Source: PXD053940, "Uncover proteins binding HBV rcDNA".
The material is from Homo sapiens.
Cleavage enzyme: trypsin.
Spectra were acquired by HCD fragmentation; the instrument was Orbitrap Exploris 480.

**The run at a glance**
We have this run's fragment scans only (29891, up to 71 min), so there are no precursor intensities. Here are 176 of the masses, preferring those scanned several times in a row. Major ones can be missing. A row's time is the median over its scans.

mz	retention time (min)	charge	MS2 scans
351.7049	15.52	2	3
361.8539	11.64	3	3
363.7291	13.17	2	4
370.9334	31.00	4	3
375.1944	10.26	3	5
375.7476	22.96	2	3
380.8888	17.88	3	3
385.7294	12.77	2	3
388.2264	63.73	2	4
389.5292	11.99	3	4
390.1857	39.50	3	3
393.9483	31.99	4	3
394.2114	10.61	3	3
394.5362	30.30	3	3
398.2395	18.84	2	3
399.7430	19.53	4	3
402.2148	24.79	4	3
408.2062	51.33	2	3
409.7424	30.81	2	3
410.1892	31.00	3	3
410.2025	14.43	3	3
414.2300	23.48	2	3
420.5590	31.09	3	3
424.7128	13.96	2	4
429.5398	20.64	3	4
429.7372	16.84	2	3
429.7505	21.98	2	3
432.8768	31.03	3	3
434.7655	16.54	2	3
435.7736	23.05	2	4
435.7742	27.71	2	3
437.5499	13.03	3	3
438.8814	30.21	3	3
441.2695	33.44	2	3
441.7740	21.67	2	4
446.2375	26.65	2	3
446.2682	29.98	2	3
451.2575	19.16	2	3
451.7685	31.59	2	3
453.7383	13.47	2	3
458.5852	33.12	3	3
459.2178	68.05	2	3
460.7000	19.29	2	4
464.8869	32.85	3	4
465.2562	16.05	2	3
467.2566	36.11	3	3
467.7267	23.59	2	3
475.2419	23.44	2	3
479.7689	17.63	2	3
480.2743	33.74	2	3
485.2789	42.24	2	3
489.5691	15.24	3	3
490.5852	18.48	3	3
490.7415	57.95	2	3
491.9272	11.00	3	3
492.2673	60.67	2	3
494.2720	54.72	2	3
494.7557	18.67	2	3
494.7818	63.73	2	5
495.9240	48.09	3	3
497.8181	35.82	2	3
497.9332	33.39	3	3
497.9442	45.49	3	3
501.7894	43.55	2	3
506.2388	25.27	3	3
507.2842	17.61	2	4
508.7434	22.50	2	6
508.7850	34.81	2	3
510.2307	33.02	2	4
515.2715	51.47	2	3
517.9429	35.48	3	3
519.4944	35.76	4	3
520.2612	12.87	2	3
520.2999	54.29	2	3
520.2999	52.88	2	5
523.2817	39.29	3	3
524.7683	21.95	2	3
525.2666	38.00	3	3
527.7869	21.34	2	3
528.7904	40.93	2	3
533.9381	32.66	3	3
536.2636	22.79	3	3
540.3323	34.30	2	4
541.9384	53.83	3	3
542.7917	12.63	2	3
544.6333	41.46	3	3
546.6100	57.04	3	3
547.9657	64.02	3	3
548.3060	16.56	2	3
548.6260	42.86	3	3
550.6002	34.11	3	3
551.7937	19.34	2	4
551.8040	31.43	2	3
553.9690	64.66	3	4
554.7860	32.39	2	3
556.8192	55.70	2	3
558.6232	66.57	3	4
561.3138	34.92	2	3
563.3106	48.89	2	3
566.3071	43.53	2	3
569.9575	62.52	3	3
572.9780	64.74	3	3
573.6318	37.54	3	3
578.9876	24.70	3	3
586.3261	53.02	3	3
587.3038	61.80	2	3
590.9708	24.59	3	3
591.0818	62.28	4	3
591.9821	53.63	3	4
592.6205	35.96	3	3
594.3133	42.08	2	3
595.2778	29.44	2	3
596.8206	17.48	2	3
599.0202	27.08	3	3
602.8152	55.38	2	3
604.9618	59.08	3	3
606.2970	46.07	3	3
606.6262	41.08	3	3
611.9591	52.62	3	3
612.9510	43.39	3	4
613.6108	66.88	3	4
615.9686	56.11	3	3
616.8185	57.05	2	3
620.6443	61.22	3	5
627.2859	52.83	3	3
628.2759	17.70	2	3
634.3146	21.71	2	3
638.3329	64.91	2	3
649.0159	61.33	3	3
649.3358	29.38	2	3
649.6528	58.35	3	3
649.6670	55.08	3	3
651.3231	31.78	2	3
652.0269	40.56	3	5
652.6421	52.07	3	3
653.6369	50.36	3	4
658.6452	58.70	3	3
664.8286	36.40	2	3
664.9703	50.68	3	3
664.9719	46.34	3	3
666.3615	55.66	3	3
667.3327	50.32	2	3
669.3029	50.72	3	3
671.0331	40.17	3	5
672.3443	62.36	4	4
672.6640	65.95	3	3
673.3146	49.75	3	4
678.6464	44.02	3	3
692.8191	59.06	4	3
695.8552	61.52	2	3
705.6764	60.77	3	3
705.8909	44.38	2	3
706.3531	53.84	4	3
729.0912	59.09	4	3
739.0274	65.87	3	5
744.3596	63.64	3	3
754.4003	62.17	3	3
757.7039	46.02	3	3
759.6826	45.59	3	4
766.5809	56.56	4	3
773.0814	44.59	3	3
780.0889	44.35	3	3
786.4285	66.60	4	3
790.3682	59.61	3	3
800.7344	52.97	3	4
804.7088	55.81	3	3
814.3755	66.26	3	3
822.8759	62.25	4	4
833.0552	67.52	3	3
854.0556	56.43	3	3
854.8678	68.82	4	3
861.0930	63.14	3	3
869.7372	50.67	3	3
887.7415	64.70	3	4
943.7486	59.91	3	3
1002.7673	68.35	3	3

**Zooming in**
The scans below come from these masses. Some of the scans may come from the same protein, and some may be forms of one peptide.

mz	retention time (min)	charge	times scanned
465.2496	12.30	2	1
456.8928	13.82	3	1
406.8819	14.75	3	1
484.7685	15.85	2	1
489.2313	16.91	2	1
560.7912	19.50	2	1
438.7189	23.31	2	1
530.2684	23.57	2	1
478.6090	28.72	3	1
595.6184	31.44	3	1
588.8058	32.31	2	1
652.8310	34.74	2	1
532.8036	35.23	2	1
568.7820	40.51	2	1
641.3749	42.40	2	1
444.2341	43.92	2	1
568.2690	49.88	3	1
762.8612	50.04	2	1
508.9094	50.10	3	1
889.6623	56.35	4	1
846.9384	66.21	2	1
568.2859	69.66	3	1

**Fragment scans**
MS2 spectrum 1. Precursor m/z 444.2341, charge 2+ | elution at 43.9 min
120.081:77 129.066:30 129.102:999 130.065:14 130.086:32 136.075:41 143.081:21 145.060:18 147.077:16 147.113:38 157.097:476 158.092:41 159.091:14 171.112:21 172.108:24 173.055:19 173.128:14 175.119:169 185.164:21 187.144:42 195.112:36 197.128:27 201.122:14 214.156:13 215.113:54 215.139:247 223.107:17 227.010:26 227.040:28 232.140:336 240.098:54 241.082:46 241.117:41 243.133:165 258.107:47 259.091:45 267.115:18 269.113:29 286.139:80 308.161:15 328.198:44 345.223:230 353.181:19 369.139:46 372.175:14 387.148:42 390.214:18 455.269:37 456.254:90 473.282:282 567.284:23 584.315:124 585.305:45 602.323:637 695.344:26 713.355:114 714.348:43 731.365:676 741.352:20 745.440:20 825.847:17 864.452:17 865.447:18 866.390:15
Suggested sequence: [+43.0058]-LEEQLGR [very likely, 85%] / anything else [long shot, 15%]
Peak labels:
| m/z | ion |
|---|---|
| 175.119 | y1 +R |
| 232.140 | y2 +G |
| 345.223 | y3 +L |
| 473.282 | y4 +Q |
| 602.323 | y5 +E |
| 731.365 | y6 +E |
| 157.097 | b1 +[+43.0058]-L |
| 286.139 | b2 +E |
| 158.092 | y1-17 |
| 215.113 | y2-17 |
| 328.198 | y3-17 |
| 455.269 | y4-18 |
| 456.254 | y4-17 |
| 584.315 | y5-18 |
| 129.102 | a1 |
| 171.112 | internal LG |
| 240.098 | internal EQ-18 |
| 241.082 | internal EE-18 |
| 258.107 | internal EQ |
| 259.091 | internal EE |
| 369.139 | internal EEQ-18 |
| 387.148 | internal EEQ |

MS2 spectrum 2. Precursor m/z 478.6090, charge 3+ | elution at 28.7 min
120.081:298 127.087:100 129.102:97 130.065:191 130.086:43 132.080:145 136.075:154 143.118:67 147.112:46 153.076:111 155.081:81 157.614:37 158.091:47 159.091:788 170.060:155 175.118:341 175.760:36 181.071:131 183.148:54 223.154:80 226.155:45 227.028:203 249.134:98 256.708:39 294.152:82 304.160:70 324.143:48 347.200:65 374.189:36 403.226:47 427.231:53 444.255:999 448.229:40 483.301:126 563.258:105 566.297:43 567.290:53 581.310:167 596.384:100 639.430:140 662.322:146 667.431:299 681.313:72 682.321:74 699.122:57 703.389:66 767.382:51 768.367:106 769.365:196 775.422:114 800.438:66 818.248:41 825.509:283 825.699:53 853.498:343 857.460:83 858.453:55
Suggested sequence: [+57.0215]-RVGIIAWHPTAR [toss-up, 60%] / anything else [toss-up, 40%]
Peak labels:
| m/z | ion |
|---|---|
| 175.118 | y1 +R |
| 347.200 | y3 +TA |
| 444.255 | y4 +P |
| 581.310 | y5 +H |
| 767.382 | y6 +W |
| 483.301 | b4 |
| 596.384 | b5 +I |
| 667.431 | b6 +A |
| 853.498 | b7 +W |
| 158.091 | y1-17 |
| 427.231 | y4-17 |
| 639.430 | a6 |
| 825.509 | a7 |
| 324.143 | internal WH |
| 159.091 | imm(W) |

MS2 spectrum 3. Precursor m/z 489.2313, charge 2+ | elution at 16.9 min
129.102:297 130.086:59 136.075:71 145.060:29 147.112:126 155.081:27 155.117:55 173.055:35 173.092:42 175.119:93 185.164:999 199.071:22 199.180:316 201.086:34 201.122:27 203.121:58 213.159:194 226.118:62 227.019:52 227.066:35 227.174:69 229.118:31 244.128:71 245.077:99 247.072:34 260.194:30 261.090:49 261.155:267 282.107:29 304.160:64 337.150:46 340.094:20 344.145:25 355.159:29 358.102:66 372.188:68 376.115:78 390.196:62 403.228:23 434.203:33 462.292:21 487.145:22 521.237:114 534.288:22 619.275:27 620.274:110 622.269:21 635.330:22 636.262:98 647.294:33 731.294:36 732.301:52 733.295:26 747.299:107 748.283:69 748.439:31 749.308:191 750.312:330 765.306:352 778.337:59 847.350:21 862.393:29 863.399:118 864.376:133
Suggested sequence: LVEDMENK [very likely, 90%]
Peak labels:
| m/z | ion |
|---|---|
| 147.112 | y1 +K |
| 261.155 | y2 +N |
| 390.196 | y3 +E |
| 521.237 | y4 +M |
| 636.262 | y5 +D |
| 765.306 | y6 +E |
| 864.376 | y7 +V |
| 213.159 | b2 +LV |
| 129.102 | y1-18 |
| 130.086 | y1-17 |
| 244.128 | y2-17 |
| 372.188 | y3-18 |
| 747.299 | y6-18 |
| 748.283 | y6-17 |
| 847.350 | y7-17 |
| 185.164 | a2 |
| 201.122 | internal VE-28 |
| 227.066 | internal ED-18 |
| 229.118 | internal VE |
| 245.077 | internal ED |
| 247.072 | internal DM |
| 261.090 | internal ME |
| 344.145 | internal VED |
| 376.115 | internal EDM |

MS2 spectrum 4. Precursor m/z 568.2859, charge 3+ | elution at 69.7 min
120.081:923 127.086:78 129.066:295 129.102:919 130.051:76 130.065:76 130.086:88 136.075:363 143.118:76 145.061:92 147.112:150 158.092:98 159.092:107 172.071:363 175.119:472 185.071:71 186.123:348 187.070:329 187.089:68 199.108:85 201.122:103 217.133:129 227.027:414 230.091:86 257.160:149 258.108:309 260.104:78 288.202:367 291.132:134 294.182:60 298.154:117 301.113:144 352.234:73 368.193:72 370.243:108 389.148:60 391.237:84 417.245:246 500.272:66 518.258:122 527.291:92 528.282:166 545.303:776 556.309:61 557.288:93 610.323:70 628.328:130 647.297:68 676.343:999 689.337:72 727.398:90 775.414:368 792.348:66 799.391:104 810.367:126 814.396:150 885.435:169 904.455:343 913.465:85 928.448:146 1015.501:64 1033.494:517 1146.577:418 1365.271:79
Suggested sequence: [+43.0058]-AGEAGKLEEVMQELR [likely, 65%] / AGEAGK[+43.0058]LEEVMQELR [long shot, 25%]
Peak labels (first sequence):
| m/z | ion |
|---|---|
| 175.119 | y1 +R |
| 288.202 | y2 +L |
| 417.245 | y3 +E |
| 545.303 | y4 +Q |
| 676.343 | y5 +M |
| 775.414 | y6 +V |
| 904.455 | y7 +E |
| 1033.494 | y8 +E |
| 1146.577 | y9 +L |
| 172.071 | b2 +[+43.0058]-AG |
| 301.113 | b3 +E |
| 799.391 | b8 |
| 158.092 | y1-17 |
| 527.291 | y4-18 |
| 528.282 | y4-17 |
| 129.066 | internal AG |
| 186.123 | internal GK |
| 187.070 | internal GE |
| 257.160 | internal AGK |
| 258.108 | internal QE |
| 260.104 | internal MQ |
| 370.243 | internal AGKL |
| 389.148 | internal MQE |
| 500.272 | internal KLEE |

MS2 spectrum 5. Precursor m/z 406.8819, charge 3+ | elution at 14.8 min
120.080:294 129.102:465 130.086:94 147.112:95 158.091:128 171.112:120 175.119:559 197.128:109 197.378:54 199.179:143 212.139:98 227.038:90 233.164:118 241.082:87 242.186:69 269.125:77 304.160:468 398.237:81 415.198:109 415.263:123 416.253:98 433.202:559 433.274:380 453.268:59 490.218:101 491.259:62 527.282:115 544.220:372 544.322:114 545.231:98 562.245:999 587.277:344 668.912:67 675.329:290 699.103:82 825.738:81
Suggested sequence: KLSSQLEEER [near certain, 99%]
Peak labels:
| m/z | ion |
|---|---|
| 175.119 | y1 +R |
| 304.160 | y2 +E |
| 433.202 | y3 +E |
| 562.245 | y4 +E |
| 675.329 | y5 +L |
| 242.186 | b2 +KL |
| 416.253 | b4 +SS |
| 158.091 | y1-17 |
| 415.198 | y3-18 |
| 398.237 | b4-18 |
| 527.282 | b5-17 |

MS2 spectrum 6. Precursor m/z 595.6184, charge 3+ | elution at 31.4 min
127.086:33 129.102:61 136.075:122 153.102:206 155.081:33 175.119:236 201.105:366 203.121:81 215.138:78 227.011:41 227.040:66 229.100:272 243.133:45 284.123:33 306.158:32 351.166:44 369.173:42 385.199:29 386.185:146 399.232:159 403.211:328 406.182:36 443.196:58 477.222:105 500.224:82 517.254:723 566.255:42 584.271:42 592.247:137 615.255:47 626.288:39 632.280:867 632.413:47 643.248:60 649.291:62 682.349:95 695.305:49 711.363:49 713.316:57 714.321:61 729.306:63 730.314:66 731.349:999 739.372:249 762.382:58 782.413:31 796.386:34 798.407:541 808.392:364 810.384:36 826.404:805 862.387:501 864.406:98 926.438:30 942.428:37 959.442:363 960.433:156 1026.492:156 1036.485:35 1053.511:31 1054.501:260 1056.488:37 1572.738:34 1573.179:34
Suggested sequence: IERPGEGSPMVDNPMR [near certain, 99%]
Peak labels:
| m/z | ion |
|---|---|
| 175.119 | y1 +R |
| 306.158 | y2 +M |
| 403.211 | y3 +P |
| 517.254 | y4 +N |
| 632.280 | y5 +D |
| 731.349 | y6 +V |
| 862.387 | y7 +M |
| 959.442 | y8 +P |
| 243.133 | b2 +IE |
| 399.232 | b3 +R |
| 682.349 | b6 +PGE |
| 739.372 | b7 +G |
| 826.404 | b8 +S |
| 1054.501 | b10 +PM |
| 385.199 | y3-18 |
| 386.185 | y3-17 |
| 500.224 | y4-17 |
| 615.255 | y5-17 |
| 714.321 | y6-17 |
| 808.392 | b8-18 |
| 1036.485 | b10-18 |
| 626.288 | b12-17^2+ |
| 215.138 | a2 |
| 798.407 | a8 |
| 127.086 | internal PG-28 |
| 155.081 | internal PG |
| 201.105 | internal PM-28 |
| 229.100 | internal PM |
| 284.123 | internal PGE |
| 443.196 | internal PMVD |

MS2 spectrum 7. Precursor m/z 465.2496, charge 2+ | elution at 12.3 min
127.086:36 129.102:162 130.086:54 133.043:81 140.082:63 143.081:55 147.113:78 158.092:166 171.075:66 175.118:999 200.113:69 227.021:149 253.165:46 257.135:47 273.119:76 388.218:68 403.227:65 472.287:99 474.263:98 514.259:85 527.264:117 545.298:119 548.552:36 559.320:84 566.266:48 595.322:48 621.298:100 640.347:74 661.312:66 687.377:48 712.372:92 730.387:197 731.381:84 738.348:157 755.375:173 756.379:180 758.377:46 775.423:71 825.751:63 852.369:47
Suggested sequence: [+43.0058]-RGQAALDR [very likely, 85%] / anything else [long shot, 15%]
Peak labels:
| m/z | ion |
|---|---|
| 175.118 | y1 +R |
| 403.227 | y3 +LD |
| 474.263 | y4 +A |
| 545.298 | y5 +A |
| 730.387 | y7 +GQ |
| 200.113 | b1 +[+43.0058]-R |
| 257.135 | b2 +G |
| 527.264 | b5 +QAA |
| 640.347 | b6 +L |
| 755.375 | b7 +D |
| 158.092 | y1-17 |
| 273.119 | y2-17 |
| 712.372 | y7-18 |
| 738.348 | b7-17 |
| 143.081 | internal AA |

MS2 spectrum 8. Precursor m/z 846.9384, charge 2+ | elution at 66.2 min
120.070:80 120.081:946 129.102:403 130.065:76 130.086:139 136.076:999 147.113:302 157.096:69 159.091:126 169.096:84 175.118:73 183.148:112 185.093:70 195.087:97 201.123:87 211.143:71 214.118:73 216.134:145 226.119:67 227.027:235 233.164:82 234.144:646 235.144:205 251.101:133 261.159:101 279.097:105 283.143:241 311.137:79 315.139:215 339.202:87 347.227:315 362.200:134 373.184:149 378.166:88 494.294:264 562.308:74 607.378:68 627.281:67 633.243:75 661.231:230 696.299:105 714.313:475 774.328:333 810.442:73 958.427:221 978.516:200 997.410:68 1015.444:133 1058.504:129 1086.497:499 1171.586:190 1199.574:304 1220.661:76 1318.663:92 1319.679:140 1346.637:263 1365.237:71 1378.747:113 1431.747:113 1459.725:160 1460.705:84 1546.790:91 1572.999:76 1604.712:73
Suggested sequence: [+43.0058]-DRPASGSPFQLFLSK [toss-up, 55%] / anything else [toss-up, 45%]
Peak labels:
| m/z | ion |
|---|---|
| 147.113 | y1 +K |
| 234.144 | y2 +S |
| 347.227 | y3 +L |
| 494.294 | y4 +F |
| 607.378 | y5 +L |
| 562.308 | y10^2+ |
| 315.139 | b2 +[+43.0058]-DR |
| 627.281 | b6 |
| 714.313 | b7 +S |
| 958.427 | b9 +PF |
| 1086.497 | b10 +Q |
| 1199.574 | b11 +L |
| 1346.637 | b12 +F |
| 1459.725 | b13 +L |
| 129.102 | y1-18 |
| 130.086 | y1-17 |
| 216.134 | y2-18 |
| 696.299 | b7-18 |
| 1171.586 | a11 |
| 157.096 | internal SP-28 |
| 169.096 | internal PA |
| 185.093 | internal SP |
| 201.123 | internal LS |
| 233.164 | internal LF-28 |
| 261.159 | internal LF |
| 373.184 | internal PFQ |
| 120.081 | imm(F) |

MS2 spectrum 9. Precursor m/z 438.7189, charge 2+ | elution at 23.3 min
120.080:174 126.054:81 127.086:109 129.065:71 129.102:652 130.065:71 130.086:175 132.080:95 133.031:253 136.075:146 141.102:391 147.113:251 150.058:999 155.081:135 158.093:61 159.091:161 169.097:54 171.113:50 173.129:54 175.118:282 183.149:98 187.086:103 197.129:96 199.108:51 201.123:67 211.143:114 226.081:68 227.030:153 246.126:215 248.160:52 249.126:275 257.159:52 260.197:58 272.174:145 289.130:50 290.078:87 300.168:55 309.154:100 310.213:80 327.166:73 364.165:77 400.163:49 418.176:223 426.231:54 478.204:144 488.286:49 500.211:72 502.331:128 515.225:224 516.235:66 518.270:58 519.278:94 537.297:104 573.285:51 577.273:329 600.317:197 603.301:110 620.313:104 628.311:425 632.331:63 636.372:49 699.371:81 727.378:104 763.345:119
Suggested sequence: KC[+57.0215]EPIVM [very likely, 95%]
Peak labels:
| m/z | ion |
|---|---|
| 150.058 | y1 +M |
| 249.126 | y2 +V |
| 289.130 | b2 +KC[+57.0215] |
| 418.176 | b3 +E |
| 515.225 | b4 +P |
| 628.311 | b5 +I |
| 727.378 | b6 +V |
| 400.163 | b3-18 |
| 600.317 | a5 |
| 310.213 | internal PIV |

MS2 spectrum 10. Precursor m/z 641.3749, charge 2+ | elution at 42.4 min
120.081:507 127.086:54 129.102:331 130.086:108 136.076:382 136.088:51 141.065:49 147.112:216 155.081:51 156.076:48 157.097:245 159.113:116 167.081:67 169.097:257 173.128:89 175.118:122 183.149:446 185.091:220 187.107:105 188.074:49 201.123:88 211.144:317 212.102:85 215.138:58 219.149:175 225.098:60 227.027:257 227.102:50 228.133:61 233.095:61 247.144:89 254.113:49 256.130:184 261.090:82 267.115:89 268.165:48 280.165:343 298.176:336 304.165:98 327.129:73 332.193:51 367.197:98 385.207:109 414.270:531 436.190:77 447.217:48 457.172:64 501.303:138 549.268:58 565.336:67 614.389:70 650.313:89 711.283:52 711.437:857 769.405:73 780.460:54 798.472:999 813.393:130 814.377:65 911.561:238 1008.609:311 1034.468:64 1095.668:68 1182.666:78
Suggested sequence: VSSPLSPLSPGIK [near certain, 99%]
Peak labels:
| m/z | ion |
|---|---|
| 147.112 | y1 +K |
| 414.270 | y4 +PGI |
| 501.303 | y5 +S |
| 614.389 | y6 +L |
| 711.437 | y7 +P |
| 798.472 | y8 +S |
| 911.561 | y9 +L |
| 1008.609 | y10 +P |
| 1182.666 | y12 +SS |
| 187.107 | b2 +VS |
| 129.102 | y1-18 |
| 130.086 | y1-17 |
| 780.460 | y8-18 |
| 169.097 | b2-18 |
| 256.130 | b3-18 |
| 159.113 | a2 |
| 127.086 | internal PG-28 |
| 155.081 | internal PG |
| 157.097 | internal SP-28 |
| 167.081 | internal SP-18 |
| 173.128 | internal LS-28 |
| 183.149 | internal PL-28 |
| 185.091 | internal SP |
| 201.123 | internal LS |
| 211.144 | internal PL |
| 268.165 | internal PGI |
| 280.165 | internal SPL-18 |
| 298.176 | internal SPL |
| 385.207 | internal SSPL |
| 565.336 | internal PLSPGI |

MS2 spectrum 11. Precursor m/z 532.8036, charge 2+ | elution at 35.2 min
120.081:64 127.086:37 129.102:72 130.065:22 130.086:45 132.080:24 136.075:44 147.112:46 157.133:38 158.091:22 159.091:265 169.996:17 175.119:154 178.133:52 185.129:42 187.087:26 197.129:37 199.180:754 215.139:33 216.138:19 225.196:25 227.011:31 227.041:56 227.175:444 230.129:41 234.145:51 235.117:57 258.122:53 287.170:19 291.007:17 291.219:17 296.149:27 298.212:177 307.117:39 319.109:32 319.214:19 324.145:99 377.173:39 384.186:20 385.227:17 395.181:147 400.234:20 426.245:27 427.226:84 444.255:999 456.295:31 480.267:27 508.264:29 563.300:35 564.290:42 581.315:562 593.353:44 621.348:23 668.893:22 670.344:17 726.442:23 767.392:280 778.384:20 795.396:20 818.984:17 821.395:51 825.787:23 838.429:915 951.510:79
Suggested sequence: IIAWHPTAR [near certain, 99%]
Peak labels:
| m/z | ion |
|---|---|
| 175.119 | y1 +R |
| 444.255 | y4 +PTA |
| 581.315 | y5 +H |
| 767.392 | y6 +W |
| 838.429 | y7 +A |
| 951.510 | y8 +I |
| 227.175 | b2 +II |
| 298.212 | b3 +A |
| 621.348 | b5 +WH |
| 158.091 | y1-17 |
| 426.245 | y4-18 |
| 427.226 | y4-17 |
| 563.300 | y5-18 |
| 564.290 | y5-17 |
| 821.395 | y7-17 |
| 199.180 | a2 |
| 593.353 | a5 |
| 157.133 | internal IA-28 |
| 185.129 | internal IA |
| 230.129 | internal AW-28 |
| 235.117 | internal HP |
| 258.122 | internal AW |
| 296.149 | internal WH-28 |
| 324.145 | internal WH |
| 395.181 | internal AWH |
| 508.264 | internal IAWH |
| 159.091 | imm(W) |

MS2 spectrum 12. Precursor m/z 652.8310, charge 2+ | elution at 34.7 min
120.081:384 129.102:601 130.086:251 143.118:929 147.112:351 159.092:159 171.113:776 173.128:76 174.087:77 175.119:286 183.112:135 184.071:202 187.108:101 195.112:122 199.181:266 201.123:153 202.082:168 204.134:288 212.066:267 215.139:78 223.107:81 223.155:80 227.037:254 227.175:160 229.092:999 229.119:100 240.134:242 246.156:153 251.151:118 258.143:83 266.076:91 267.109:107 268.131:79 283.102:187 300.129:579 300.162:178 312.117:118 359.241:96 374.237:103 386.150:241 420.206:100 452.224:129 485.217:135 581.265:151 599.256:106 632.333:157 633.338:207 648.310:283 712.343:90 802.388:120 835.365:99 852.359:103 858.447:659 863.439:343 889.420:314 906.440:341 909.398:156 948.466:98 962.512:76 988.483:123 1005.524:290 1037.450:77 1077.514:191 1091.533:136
Suggested sequence: GLEVSK[+43.0058]C[+57.0215]EIAR [very likely, 90%]
Peak labels:
| m/z | ion |
|---|---|
| 175.119 | y1 +R |
| 246.156 | y2 +A |
| 359.241 | y3 +I |
| 648.310 | y5 +C[+57.0215]E |
| 906.440 | y7 +SK[+43.0058] |
| 1005.524 | y8 +V |
| 171.113 | b2 +GL |
| 802.388 | y6-17 |
| 889.420 | y7-17 |
| 988.483 | y8-17 |
| 143.118 | a2 |

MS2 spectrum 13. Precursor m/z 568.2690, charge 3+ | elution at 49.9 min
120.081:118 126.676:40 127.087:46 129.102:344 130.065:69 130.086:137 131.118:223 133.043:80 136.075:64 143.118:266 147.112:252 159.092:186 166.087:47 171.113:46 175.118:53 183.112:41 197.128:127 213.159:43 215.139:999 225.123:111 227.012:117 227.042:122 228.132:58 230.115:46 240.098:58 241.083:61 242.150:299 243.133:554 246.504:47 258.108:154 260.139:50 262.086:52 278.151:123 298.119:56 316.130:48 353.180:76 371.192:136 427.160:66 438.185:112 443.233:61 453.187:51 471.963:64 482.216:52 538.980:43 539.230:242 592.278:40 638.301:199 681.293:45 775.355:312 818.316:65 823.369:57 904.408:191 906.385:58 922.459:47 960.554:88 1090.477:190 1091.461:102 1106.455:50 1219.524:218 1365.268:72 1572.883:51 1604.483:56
Suggested sequence: IELQEWEHVTC[+57.0215]MK [near certain, 98%]
Peak labels:
| m/z | ion |
|---|---|
| 147.112 | y1 +K |
| 278.151 | y2 +M |
| 438.185 | y3 +C[+57.0215] |
| 539.230 | y4 +T |
| 638.301 | y5 +V |
| 775.355 | y6 +H |
| 904.408 | y7 +E |
| 1090.477 | y8 +W |
| 1219.524 | y9 +E |
| 243.133 | b2 +IE |
| 129.102 | y1-18 |
| 130.086 | y1-17 |
| 225.123 | b2-18 |
| 215.139 | a2 |
| 230.115 | internal QE-28 |
| 240.098 | internal QE-18 |
| 242.150 | internal LQ |
| 258.108 | internal QE |
| 262.086 | internal TC[+57.0215] |
| 298.119 | internal EW-18 |
| 316.130 | internal EW |
| 353.180 | internal ELQ-18 |
| 371.192 | internal ELQ |
| 453.187 | internal WEH |
| 133.043 | imm(C(cam)) |
| 159.092 | imm(W) |

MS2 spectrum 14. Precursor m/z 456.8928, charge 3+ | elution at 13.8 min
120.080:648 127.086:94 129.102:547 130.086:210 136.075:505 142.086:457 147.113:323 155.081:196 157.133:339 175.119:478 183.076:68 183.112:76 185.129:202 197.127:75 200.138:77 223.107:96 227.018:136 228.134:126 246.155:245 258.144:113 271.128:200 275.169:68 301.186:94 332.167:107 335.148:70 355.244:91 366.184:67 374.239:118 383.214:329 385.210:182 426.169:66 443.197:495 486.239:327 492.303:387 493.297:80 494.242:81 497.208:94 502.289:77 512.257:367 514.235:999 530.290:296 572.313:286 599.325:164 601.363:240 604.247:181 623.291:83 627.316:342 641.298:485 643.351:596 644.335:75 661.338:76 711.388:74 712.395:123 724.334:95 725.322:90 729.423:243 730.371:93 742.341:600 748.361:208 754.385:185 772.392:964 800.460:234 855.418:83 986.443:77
Suggested sequence: [+43.0058]-RDQALTEEHAR [very likely, 85%] / anything else [long shot, 15%]
Peak labels:
| m/z | ion |
|---|---|
| 175.119 | y1 +R |
| 246.155 | y2 +A |
| 383.214 | y3 +H |
| 512.257 | y4 +E |
| 641.298 | y5 +E |
| 742.341 | y6 +T |
| 855.418 | y7 +L |
| 443.197 | b3 +[+43.0058]-RDQ |
| 514.235 | b4 +A |
| 627.316 | b5 +L |
| 986.443 | b8 +TEE |
| 366.184 | y3-17 |
| 494.242 | y4-18 |
| 623.291 | y5-18 |
| 724.334 | y6-18 |
| 725.322 | y6-17 |
| 426.169 | b3-17 |
| 497.208 | b4-17 |
| 486.239 | a4 |
| 599.325 | a5 |

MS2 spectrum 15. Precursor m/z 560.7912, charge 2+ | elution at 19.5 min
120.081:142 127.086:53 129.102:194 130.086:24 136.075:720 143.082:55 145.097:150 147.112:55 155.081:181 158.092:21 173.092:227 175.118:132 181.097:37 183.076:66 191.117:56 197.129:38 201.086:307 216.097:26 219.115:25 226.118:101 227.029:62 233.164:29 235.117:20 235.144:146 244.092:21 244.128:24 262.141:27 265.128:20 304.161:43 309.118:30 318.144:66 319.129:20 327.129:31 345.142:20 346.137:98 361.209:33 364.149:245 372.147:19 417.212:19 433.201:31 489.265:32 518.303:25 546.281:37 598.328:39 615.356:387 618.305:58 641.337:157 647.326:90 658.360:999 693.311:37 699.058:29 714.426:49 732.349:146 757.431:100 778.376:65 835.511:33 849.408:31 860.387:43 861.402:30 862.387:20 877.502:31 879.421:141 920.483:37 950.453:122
Suggested sequence: EAYVPSK[+43.0058]QR [toss-up, 60%] / anything else [toss-up, 40%]
Peak labels:
| m/z | ion |
|---|---|
| 175.118 | y1 +R |
| 658.360 | y5 |
| 757.431 | y6 +V |
| 201.086 | b2 +EA |
| 364.149 | b3 +Y |
| 158.092 | y1-17 |
| 641.337 | y5-17 |
| 183.076 | b2-18 |
| 346.137 | b3-18 |
| 173.092 | a2 |
| 197.129 | internal VP |
| 136.075 | imm(Y) |

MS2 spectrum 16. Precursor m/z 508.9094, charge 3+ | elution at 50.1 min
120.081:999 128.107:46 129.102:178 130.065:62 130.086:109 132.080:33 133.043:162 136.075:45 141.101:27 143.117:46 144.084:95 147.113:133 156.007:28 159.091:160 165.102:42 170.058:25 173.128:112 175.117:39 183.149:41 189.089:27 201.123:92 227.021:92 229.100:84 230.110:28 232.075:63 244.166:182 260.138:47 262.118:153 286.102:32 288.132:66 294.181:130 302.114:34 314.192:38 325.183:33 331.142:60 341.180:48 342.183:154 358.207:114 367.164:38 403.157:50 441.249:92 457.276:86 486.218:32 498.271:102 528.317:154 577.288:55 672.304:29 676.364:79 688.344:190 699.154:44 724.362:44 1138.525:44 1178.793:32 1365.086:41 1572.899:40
Suggested sequence: VTWDSTFC[+57.0215]AVNPK [near certain, 99%]
Peak labels:
| m/z | ion |
|---|---|
| 147.113 | y1 +K |
| 244.166 | y2 +P |
| 358.207 | y3 +N |
| 457.276 | y4 +V |
| 528.317 | y5 +A |
| 688.344 | y6 +C[+57.0215] |
| 1138.525 | y10 |
| 201.123 | b2 +VT |
| 129.102 | y1-18 |
| 130.086 | y1-17 |
| 341.180 | y3-17 |
| 672.304 | b6-18 |
| 173.128 | a2 |
| 232.075 | internal C[+57.0215]A |
| 260.138 | internal TW-28 |
| 288.132 | internal TW |
| 302.114 | internal WD |
| 331.142 | internal C[+57.0215]AV |
| 403.157 | internal TWD |
| 120.081 | imm(F) |
| 133.043 | imm(C(cam)) |
| 159.091 | imm(W) |

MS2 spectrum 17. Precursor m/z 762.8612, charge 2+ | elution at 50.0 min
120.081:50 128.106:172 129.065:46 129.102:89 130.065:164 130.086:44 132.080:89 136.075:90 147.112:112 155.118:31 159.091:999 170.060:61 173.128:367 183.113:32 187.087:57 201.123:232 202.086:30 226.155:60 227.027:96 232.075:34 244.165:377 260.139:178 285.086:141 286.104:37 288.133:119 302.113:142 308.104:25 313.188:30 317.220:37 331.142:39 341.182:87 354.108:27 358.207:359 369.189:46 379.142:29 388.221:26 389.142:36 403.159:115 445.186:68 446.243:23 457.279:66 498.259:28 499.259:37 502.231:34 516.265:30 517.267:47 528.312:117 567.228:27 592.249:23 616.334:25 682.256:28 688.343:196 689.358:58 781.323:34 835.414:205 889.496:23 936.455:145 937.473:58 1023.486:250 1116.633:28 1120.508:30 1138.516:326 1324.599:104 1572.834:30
Same neutral mass as scan 16, in a different charge state and at about the same time. The peaks in common include that scan's b2, y1, y2, y3, y4, y5, y6 and y10.
Suggested sequence: VTWDSTFC[+57.0215]AVNPK [near certain, 99%]
Peak labels:
| m/z | ion |
|---|---|
| 147.112 | y1 +K |
| 244.165 | y2 +P |
| 358.207 | y3 +N |
| 457.279 | y4 +V |
| 528.312 | y5 +A |
| 688.343 | y6 +C[+57.0215] |
| 835.414 | y7 +F |
| 936.455 | y8 +T |
| 1023.486 | y9 +S |
| 1138.516 | y10 +D |
| 1324.599 | y11 +W |
| 201.123 | b2 +VT |
| 502.231 | b4 +WD |
| 129.102 | y1-18 |
| 130.086 | y1-17 |
| 226.155 | y2-18 |
| 341.182 | y3-17 |
| 1120.508 | y10-18 |
| 183.113 | b2-18 |
| 369.189 | b3-18 |
| 173.128 | a2 |
| 232.075 | internal C[+57.0215]A |
| 260.139 | internal TW-28 |
| 288.133 | internal TW |
| 302.113 | internal WD |
| 308.104 | internal FC[+57.0215] |
| 331.142 | internal C[+57.0215]AV |
| 379.142 | internal FC[+57.0215]A |
| 389.142 | internal WDS |
| 403.159 | internal TWD |
| 445.186 | internal C[+57.0215]AVN |
| 120.081 | imm(F) |
| 159.091 | imm(W) |

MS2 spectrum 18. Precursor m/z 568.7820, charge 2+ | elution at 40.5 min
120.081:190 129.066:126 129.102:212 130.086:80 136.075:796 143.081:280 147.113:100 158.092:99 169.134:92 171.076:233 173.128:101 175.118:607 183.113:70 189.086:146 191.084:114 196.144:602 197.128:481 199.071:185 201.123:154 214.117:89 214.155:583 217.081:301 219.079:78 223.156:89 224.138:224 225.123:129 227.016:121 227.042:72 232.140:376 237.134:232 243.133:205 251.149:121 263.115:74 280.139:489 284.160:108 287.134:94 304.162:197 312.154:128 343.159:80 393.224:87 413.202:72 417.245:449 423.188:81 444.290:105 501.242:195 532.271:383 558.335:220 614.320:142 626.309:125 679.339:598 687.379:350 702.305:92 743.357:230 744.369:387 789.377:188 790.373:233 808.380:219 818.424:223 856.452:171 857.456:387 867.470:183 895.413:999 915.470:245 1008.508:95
Suggested sequence: QLSEFDIER [near certain, 99%]
Peak labels:
| m/z | ion |
|---|---|
| 175.118 | y1 +R |
| 304.162 | y2 +E |
| 417.245 | y3 +I |
| 532.271 | y4 +D |
| 679.339 | y5 +F |
| 808.380 | y6 +E |
| 895.413 | y7 +S |
| 158.092 | y1-17 |
| 287.134 | y2-17 |
| 790.373 | y6-18 |
| 224.138 | b2-18 |
| 225.123 | b2-17 |
| 312.154 | b3-17 |
| 702.305 | b6-18 |
| 214.155 | a2 |
| 120.081 | imm(F) |

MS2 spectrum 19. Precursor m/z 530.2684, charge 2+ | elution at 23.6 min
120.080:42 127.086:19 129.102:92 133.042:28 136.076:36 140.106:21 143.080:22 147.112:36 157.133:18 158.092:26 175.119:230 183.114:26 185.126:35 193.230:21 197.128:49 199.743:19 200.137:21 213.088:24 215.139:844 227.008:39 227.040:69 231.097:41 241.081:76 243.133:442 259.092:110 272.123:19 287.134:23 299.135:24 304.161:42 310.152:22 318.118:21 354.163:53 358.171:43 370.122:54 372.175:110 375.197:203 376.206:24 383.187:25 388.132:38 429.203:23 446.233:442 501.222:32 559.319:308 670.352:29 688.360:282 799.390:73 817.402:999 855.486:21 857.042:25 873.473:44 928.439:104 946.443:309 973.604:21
Suggested sequence: LEEELAAER [near certain, 99%]
Peak labels:
| m/z | ion |
|---|---|
| 175.119 | y1 +R |
| 304.161 | y2 +E |
| 375.197 | y3 +A |
| 446.233 | y4 +A |
| 559.319 | y5 +L |
| 688.360 | y6 +E |
| 817.402 | y7 +E |
| 946.443 | y8 +E |
| 243.133 | b2 +LE |
| 372.175 | b3 +E |
| 501.222 | b4 +E |
| 158.092 | y1-17 |
| 287.134 | y2-17 |
| 358.171 | y3-17 |
| 429.203 | y4-17 |
| 670.352 | y6-18 |
| 799.390 | y7-18 |
| 928.439 | y8-18 |
| 354.163 | b3-18 |
| 215.139 | a2 |
| 143.080 | internal AA |
| 157.133 | internal LA-28 |
| 185.126 | internal LA |
| 231.097 | internal EE-28 |
| 241.081 | internal EE-18 |
| 259.092 | internal EE |
| 272.123 | internal AAE |
| 370.122 | internal EEE-18 |
| 388.132 | internal EEE |

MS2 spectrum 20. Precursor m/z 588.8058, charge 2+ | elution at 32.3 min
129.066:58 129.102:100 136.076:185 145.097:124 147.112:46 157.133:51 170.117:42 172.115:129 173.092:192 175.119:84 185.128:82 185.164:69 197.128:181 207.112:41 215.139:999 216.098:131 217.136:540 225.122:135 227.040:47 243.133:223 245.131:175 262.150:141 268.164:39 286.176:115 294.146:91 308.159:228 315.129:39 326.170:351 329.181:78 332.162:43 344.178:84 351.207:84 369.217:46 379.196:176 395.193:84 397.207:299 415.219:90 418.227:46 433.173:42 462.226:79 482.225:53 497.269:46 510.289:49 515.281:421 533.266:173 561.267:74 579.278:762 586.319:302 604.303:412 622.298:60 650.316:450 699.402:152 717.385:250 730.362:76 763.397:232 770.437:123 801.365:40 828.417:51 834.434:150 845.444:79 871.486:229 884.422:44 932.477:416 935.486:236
Suggested sequence: MLSQLAAAESR [near certain, 99%]
Peak labels:
| m/z | ion |
|---|---|
| 175.119 | y1 +R |
| 262.150 | y2 +S |
| 462.226 | y4 +AE |
| 533.266 | y5 +A |
| 604.303 | y6 +A |
| 717.385 | y7 +L |
| 845.444 | y8 +Q |
| 932.477 | y9 +S |
| 245.131 | b2 +ML |
| 332.162 | b3 +S |
| 828.417 | y8-17 |
| 217.136 | a2 |
| 329.181 | internal LSQ |
Likely interfering peptide: EITALAPSTM[+15.9949]K, 2+, precursor 589.31. Ions: y1 147.112, b2 243.133, y2 294.146, b3 344.178, y3 395.193, b4 415.219, y4 482.225, y5 579.278, y6 650.316, y7 763.397, y8 834.434, y9 935.486

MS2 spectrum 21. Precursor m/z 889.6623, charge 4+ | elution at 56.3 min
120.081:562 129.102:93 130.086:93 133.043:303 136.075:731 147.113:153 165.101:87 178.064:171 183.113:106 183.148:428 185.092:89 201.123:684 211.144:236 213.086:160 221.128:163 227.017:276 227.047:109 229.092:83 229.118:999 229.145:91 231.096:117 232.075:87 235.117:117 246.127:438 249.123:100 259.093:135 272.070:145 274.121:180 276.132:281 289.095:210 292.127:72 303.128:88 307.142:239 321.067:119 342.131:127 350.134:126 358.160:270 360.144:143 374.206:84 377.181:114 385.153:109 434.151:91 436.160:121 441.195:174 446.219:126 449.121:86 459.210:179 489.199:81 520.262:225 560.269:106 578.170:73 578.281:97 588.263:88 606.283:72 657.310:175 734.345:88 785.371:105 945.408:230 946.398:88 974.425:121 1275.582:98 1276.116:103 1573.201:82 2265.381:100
Suggested sequence: VEETFQC[+57.0215]IC[+57.0215]C[+57.0215]QELVFRPITTVC[+57.0215]QHNVC[+57.0215]K [very likely, 90%]
Peak labels:
| m/z | ion |
|---|---|
| 147.113 | y1 +K |
| 307.142 | y2 +C[+57.0215] |
| 520.262 | y4 +NV |
| 657.310 | y5 +H |
| 785.371 | y6 +Q |
| 945.408 | y7 +C[+57.0215] |
| 229.118 | b2 +VE |
| 358.160 | b3 +E |
| 459.210 | b4 +T |
| 606.283 | b5 +F |
| 734.345 | b6 +Q |
| 129.102 | y1-18 |
| 130.086 | y1-17 |
| 441.195 | b4-18 |
| 588.263 | b5-18 |
| 201.123 | a2 |
| 578.281 | a5 |
| 377.181 | internal TFQ |
| 434.151 | internal C[+57.0215]IC[+57.0215] |
| 578.170 | internal C[+57.0215]C[+57.0215]QE |
| 120.081 | imm(F) |
| 133.043 | imm(C(cam)) |

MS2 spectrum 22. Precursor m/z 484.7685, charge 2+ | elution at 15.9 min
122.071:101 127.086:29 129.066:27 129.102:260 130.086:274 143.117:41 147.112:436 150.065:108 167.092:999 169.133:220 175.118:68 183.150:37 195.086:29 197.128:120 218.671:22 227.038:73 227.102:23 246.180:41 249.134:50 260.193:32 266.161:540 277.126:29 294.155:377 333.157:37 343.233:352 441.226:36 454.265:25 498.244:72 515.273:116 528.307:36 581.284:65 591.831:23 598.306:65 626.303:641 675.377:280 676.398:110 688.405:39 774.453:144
Suggested sequence: [+57.0215]-HVFGQPVK [likely, 75%] / H[+57.0215]VFGQPVK [long shot, 15%]
Peak labels (first sequence):
| m/z | ion |
|---|---|
| 147.112 | y1 +K |
| 246.180 | y2 +V |
| 343.233 | y3 +P |
| 528.307 | y5 +GQ |
| 675.377 | y6 +F |
| 774.453 | y7 +V |
| 195.086 | b1 +[+57.0215]-H |
| 294.155 | b2 +V |
| 441.226 | b3 +F |
| 498.244 | b4 +G |
| 626.303 | b5 +Q |
| 129.102 | y1-18 |
| 130.086 | y1-17 |
| 454.265 | y4-17 |
| 167.092 | a1 |
| 266.161 | a2 |
| 598.306 | a5 |
| 169.133 | internal PV-28 |
| 197.128 | internal PV |
| 333.157 | internal FGQ |

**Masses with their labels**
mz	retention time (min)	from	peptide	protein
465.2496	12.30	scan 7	[+43.0058]-RGQAALDR	RPL13A
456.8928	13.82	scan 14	[+43.0058]-RDQALTEEHAR	ACTN1
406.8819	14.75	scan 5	KLSSQLEEER	CTTNBP2NL
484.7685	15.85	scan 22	[+57.0215]-HVFGQPVK (site uncertain)	CORO1B
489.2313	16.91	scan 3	LVEDMENK	CAPZB
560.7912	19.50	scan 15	EAYVPSK[+43.0058]QR (uncertain)	CORO1B, if the peptide is right
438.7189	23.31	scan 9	KC[+57.0215]EPIVM	CORO1B
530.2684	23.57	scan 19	LEEELAAER	CTTNBP2NL
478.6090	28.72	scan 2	[+57.0215]-RVGIIAWHPTAR (uncertain)	CORO1B, if the peptide is right
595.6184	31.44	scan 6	IERPGEGSPMVDNPMR	UHRF1
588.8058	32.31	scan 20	MLSQLAAAESR	CTTNBP2NL
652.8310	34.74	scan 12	GLEVSK[+43.0058]C[+57.0215]EIAR	CORO1B
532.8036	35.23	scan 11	IIAWHPTAR	CORO1B
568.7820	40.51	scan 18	QLSEFDIER	CTTNBP2NL
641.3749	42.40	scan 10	VSSPLSPLSPGIK	CTTNBP2NL
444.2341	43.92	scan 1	[+43.0058]-LEEQLGR	CORO1B
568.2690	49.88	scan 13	IELQEWEHVTC[+57.0215]MK	CPSF1
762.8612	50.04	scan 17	VTWDSTFC[+57.0215]AVNPK	CORO1B
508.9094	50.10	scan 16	VTWDSTFC[+57.0215]AVNPK	CORO1B
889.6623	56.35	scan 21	VEETFQC[+57.0215]IC[+57.0215]C[+57.0215]QELVFRPITTVC[+57.0215]QHNVC[+57.0215]K	UHRF1
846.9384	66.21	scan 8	[+43.0058]-DRPASGSPFQLFLSK (uncertain)	UHRF1, if the peptide is right
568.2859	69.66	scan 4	[+43.0058]-AGEAGKLEEVMQELR (site uncertain)	CORO1B

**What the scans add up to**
- Scans 1, 4, 9, 11, 12, 16, 17 and 22: 7 peptides of Coronin-1B (CORO1B, Q9BR76). These scans cover residues 14-21, 34-46, 137-145, 326-336, 344-350, 447-461 and 477-483 of its 489 residues. Scans 2 and 15 may belong here too.
- Scans 5, 10, 18, 19 and 20: 5 peptides of CTTNBP2 N-terminal-like protein (CTTNBP2NL, Q9P2B4). These scans cover residues 97-107, 163-172, 217-225, 238-246 and 555-567 of its 639 residues.
- Scans 6 and 21: 2 peptides of E3 ubiquitin-protein ligase UHRF1 (UHRF1, Q96T88). These scans cover residues 280-295 and 718-745 of its 793 residues. Scan 8 may belong here too.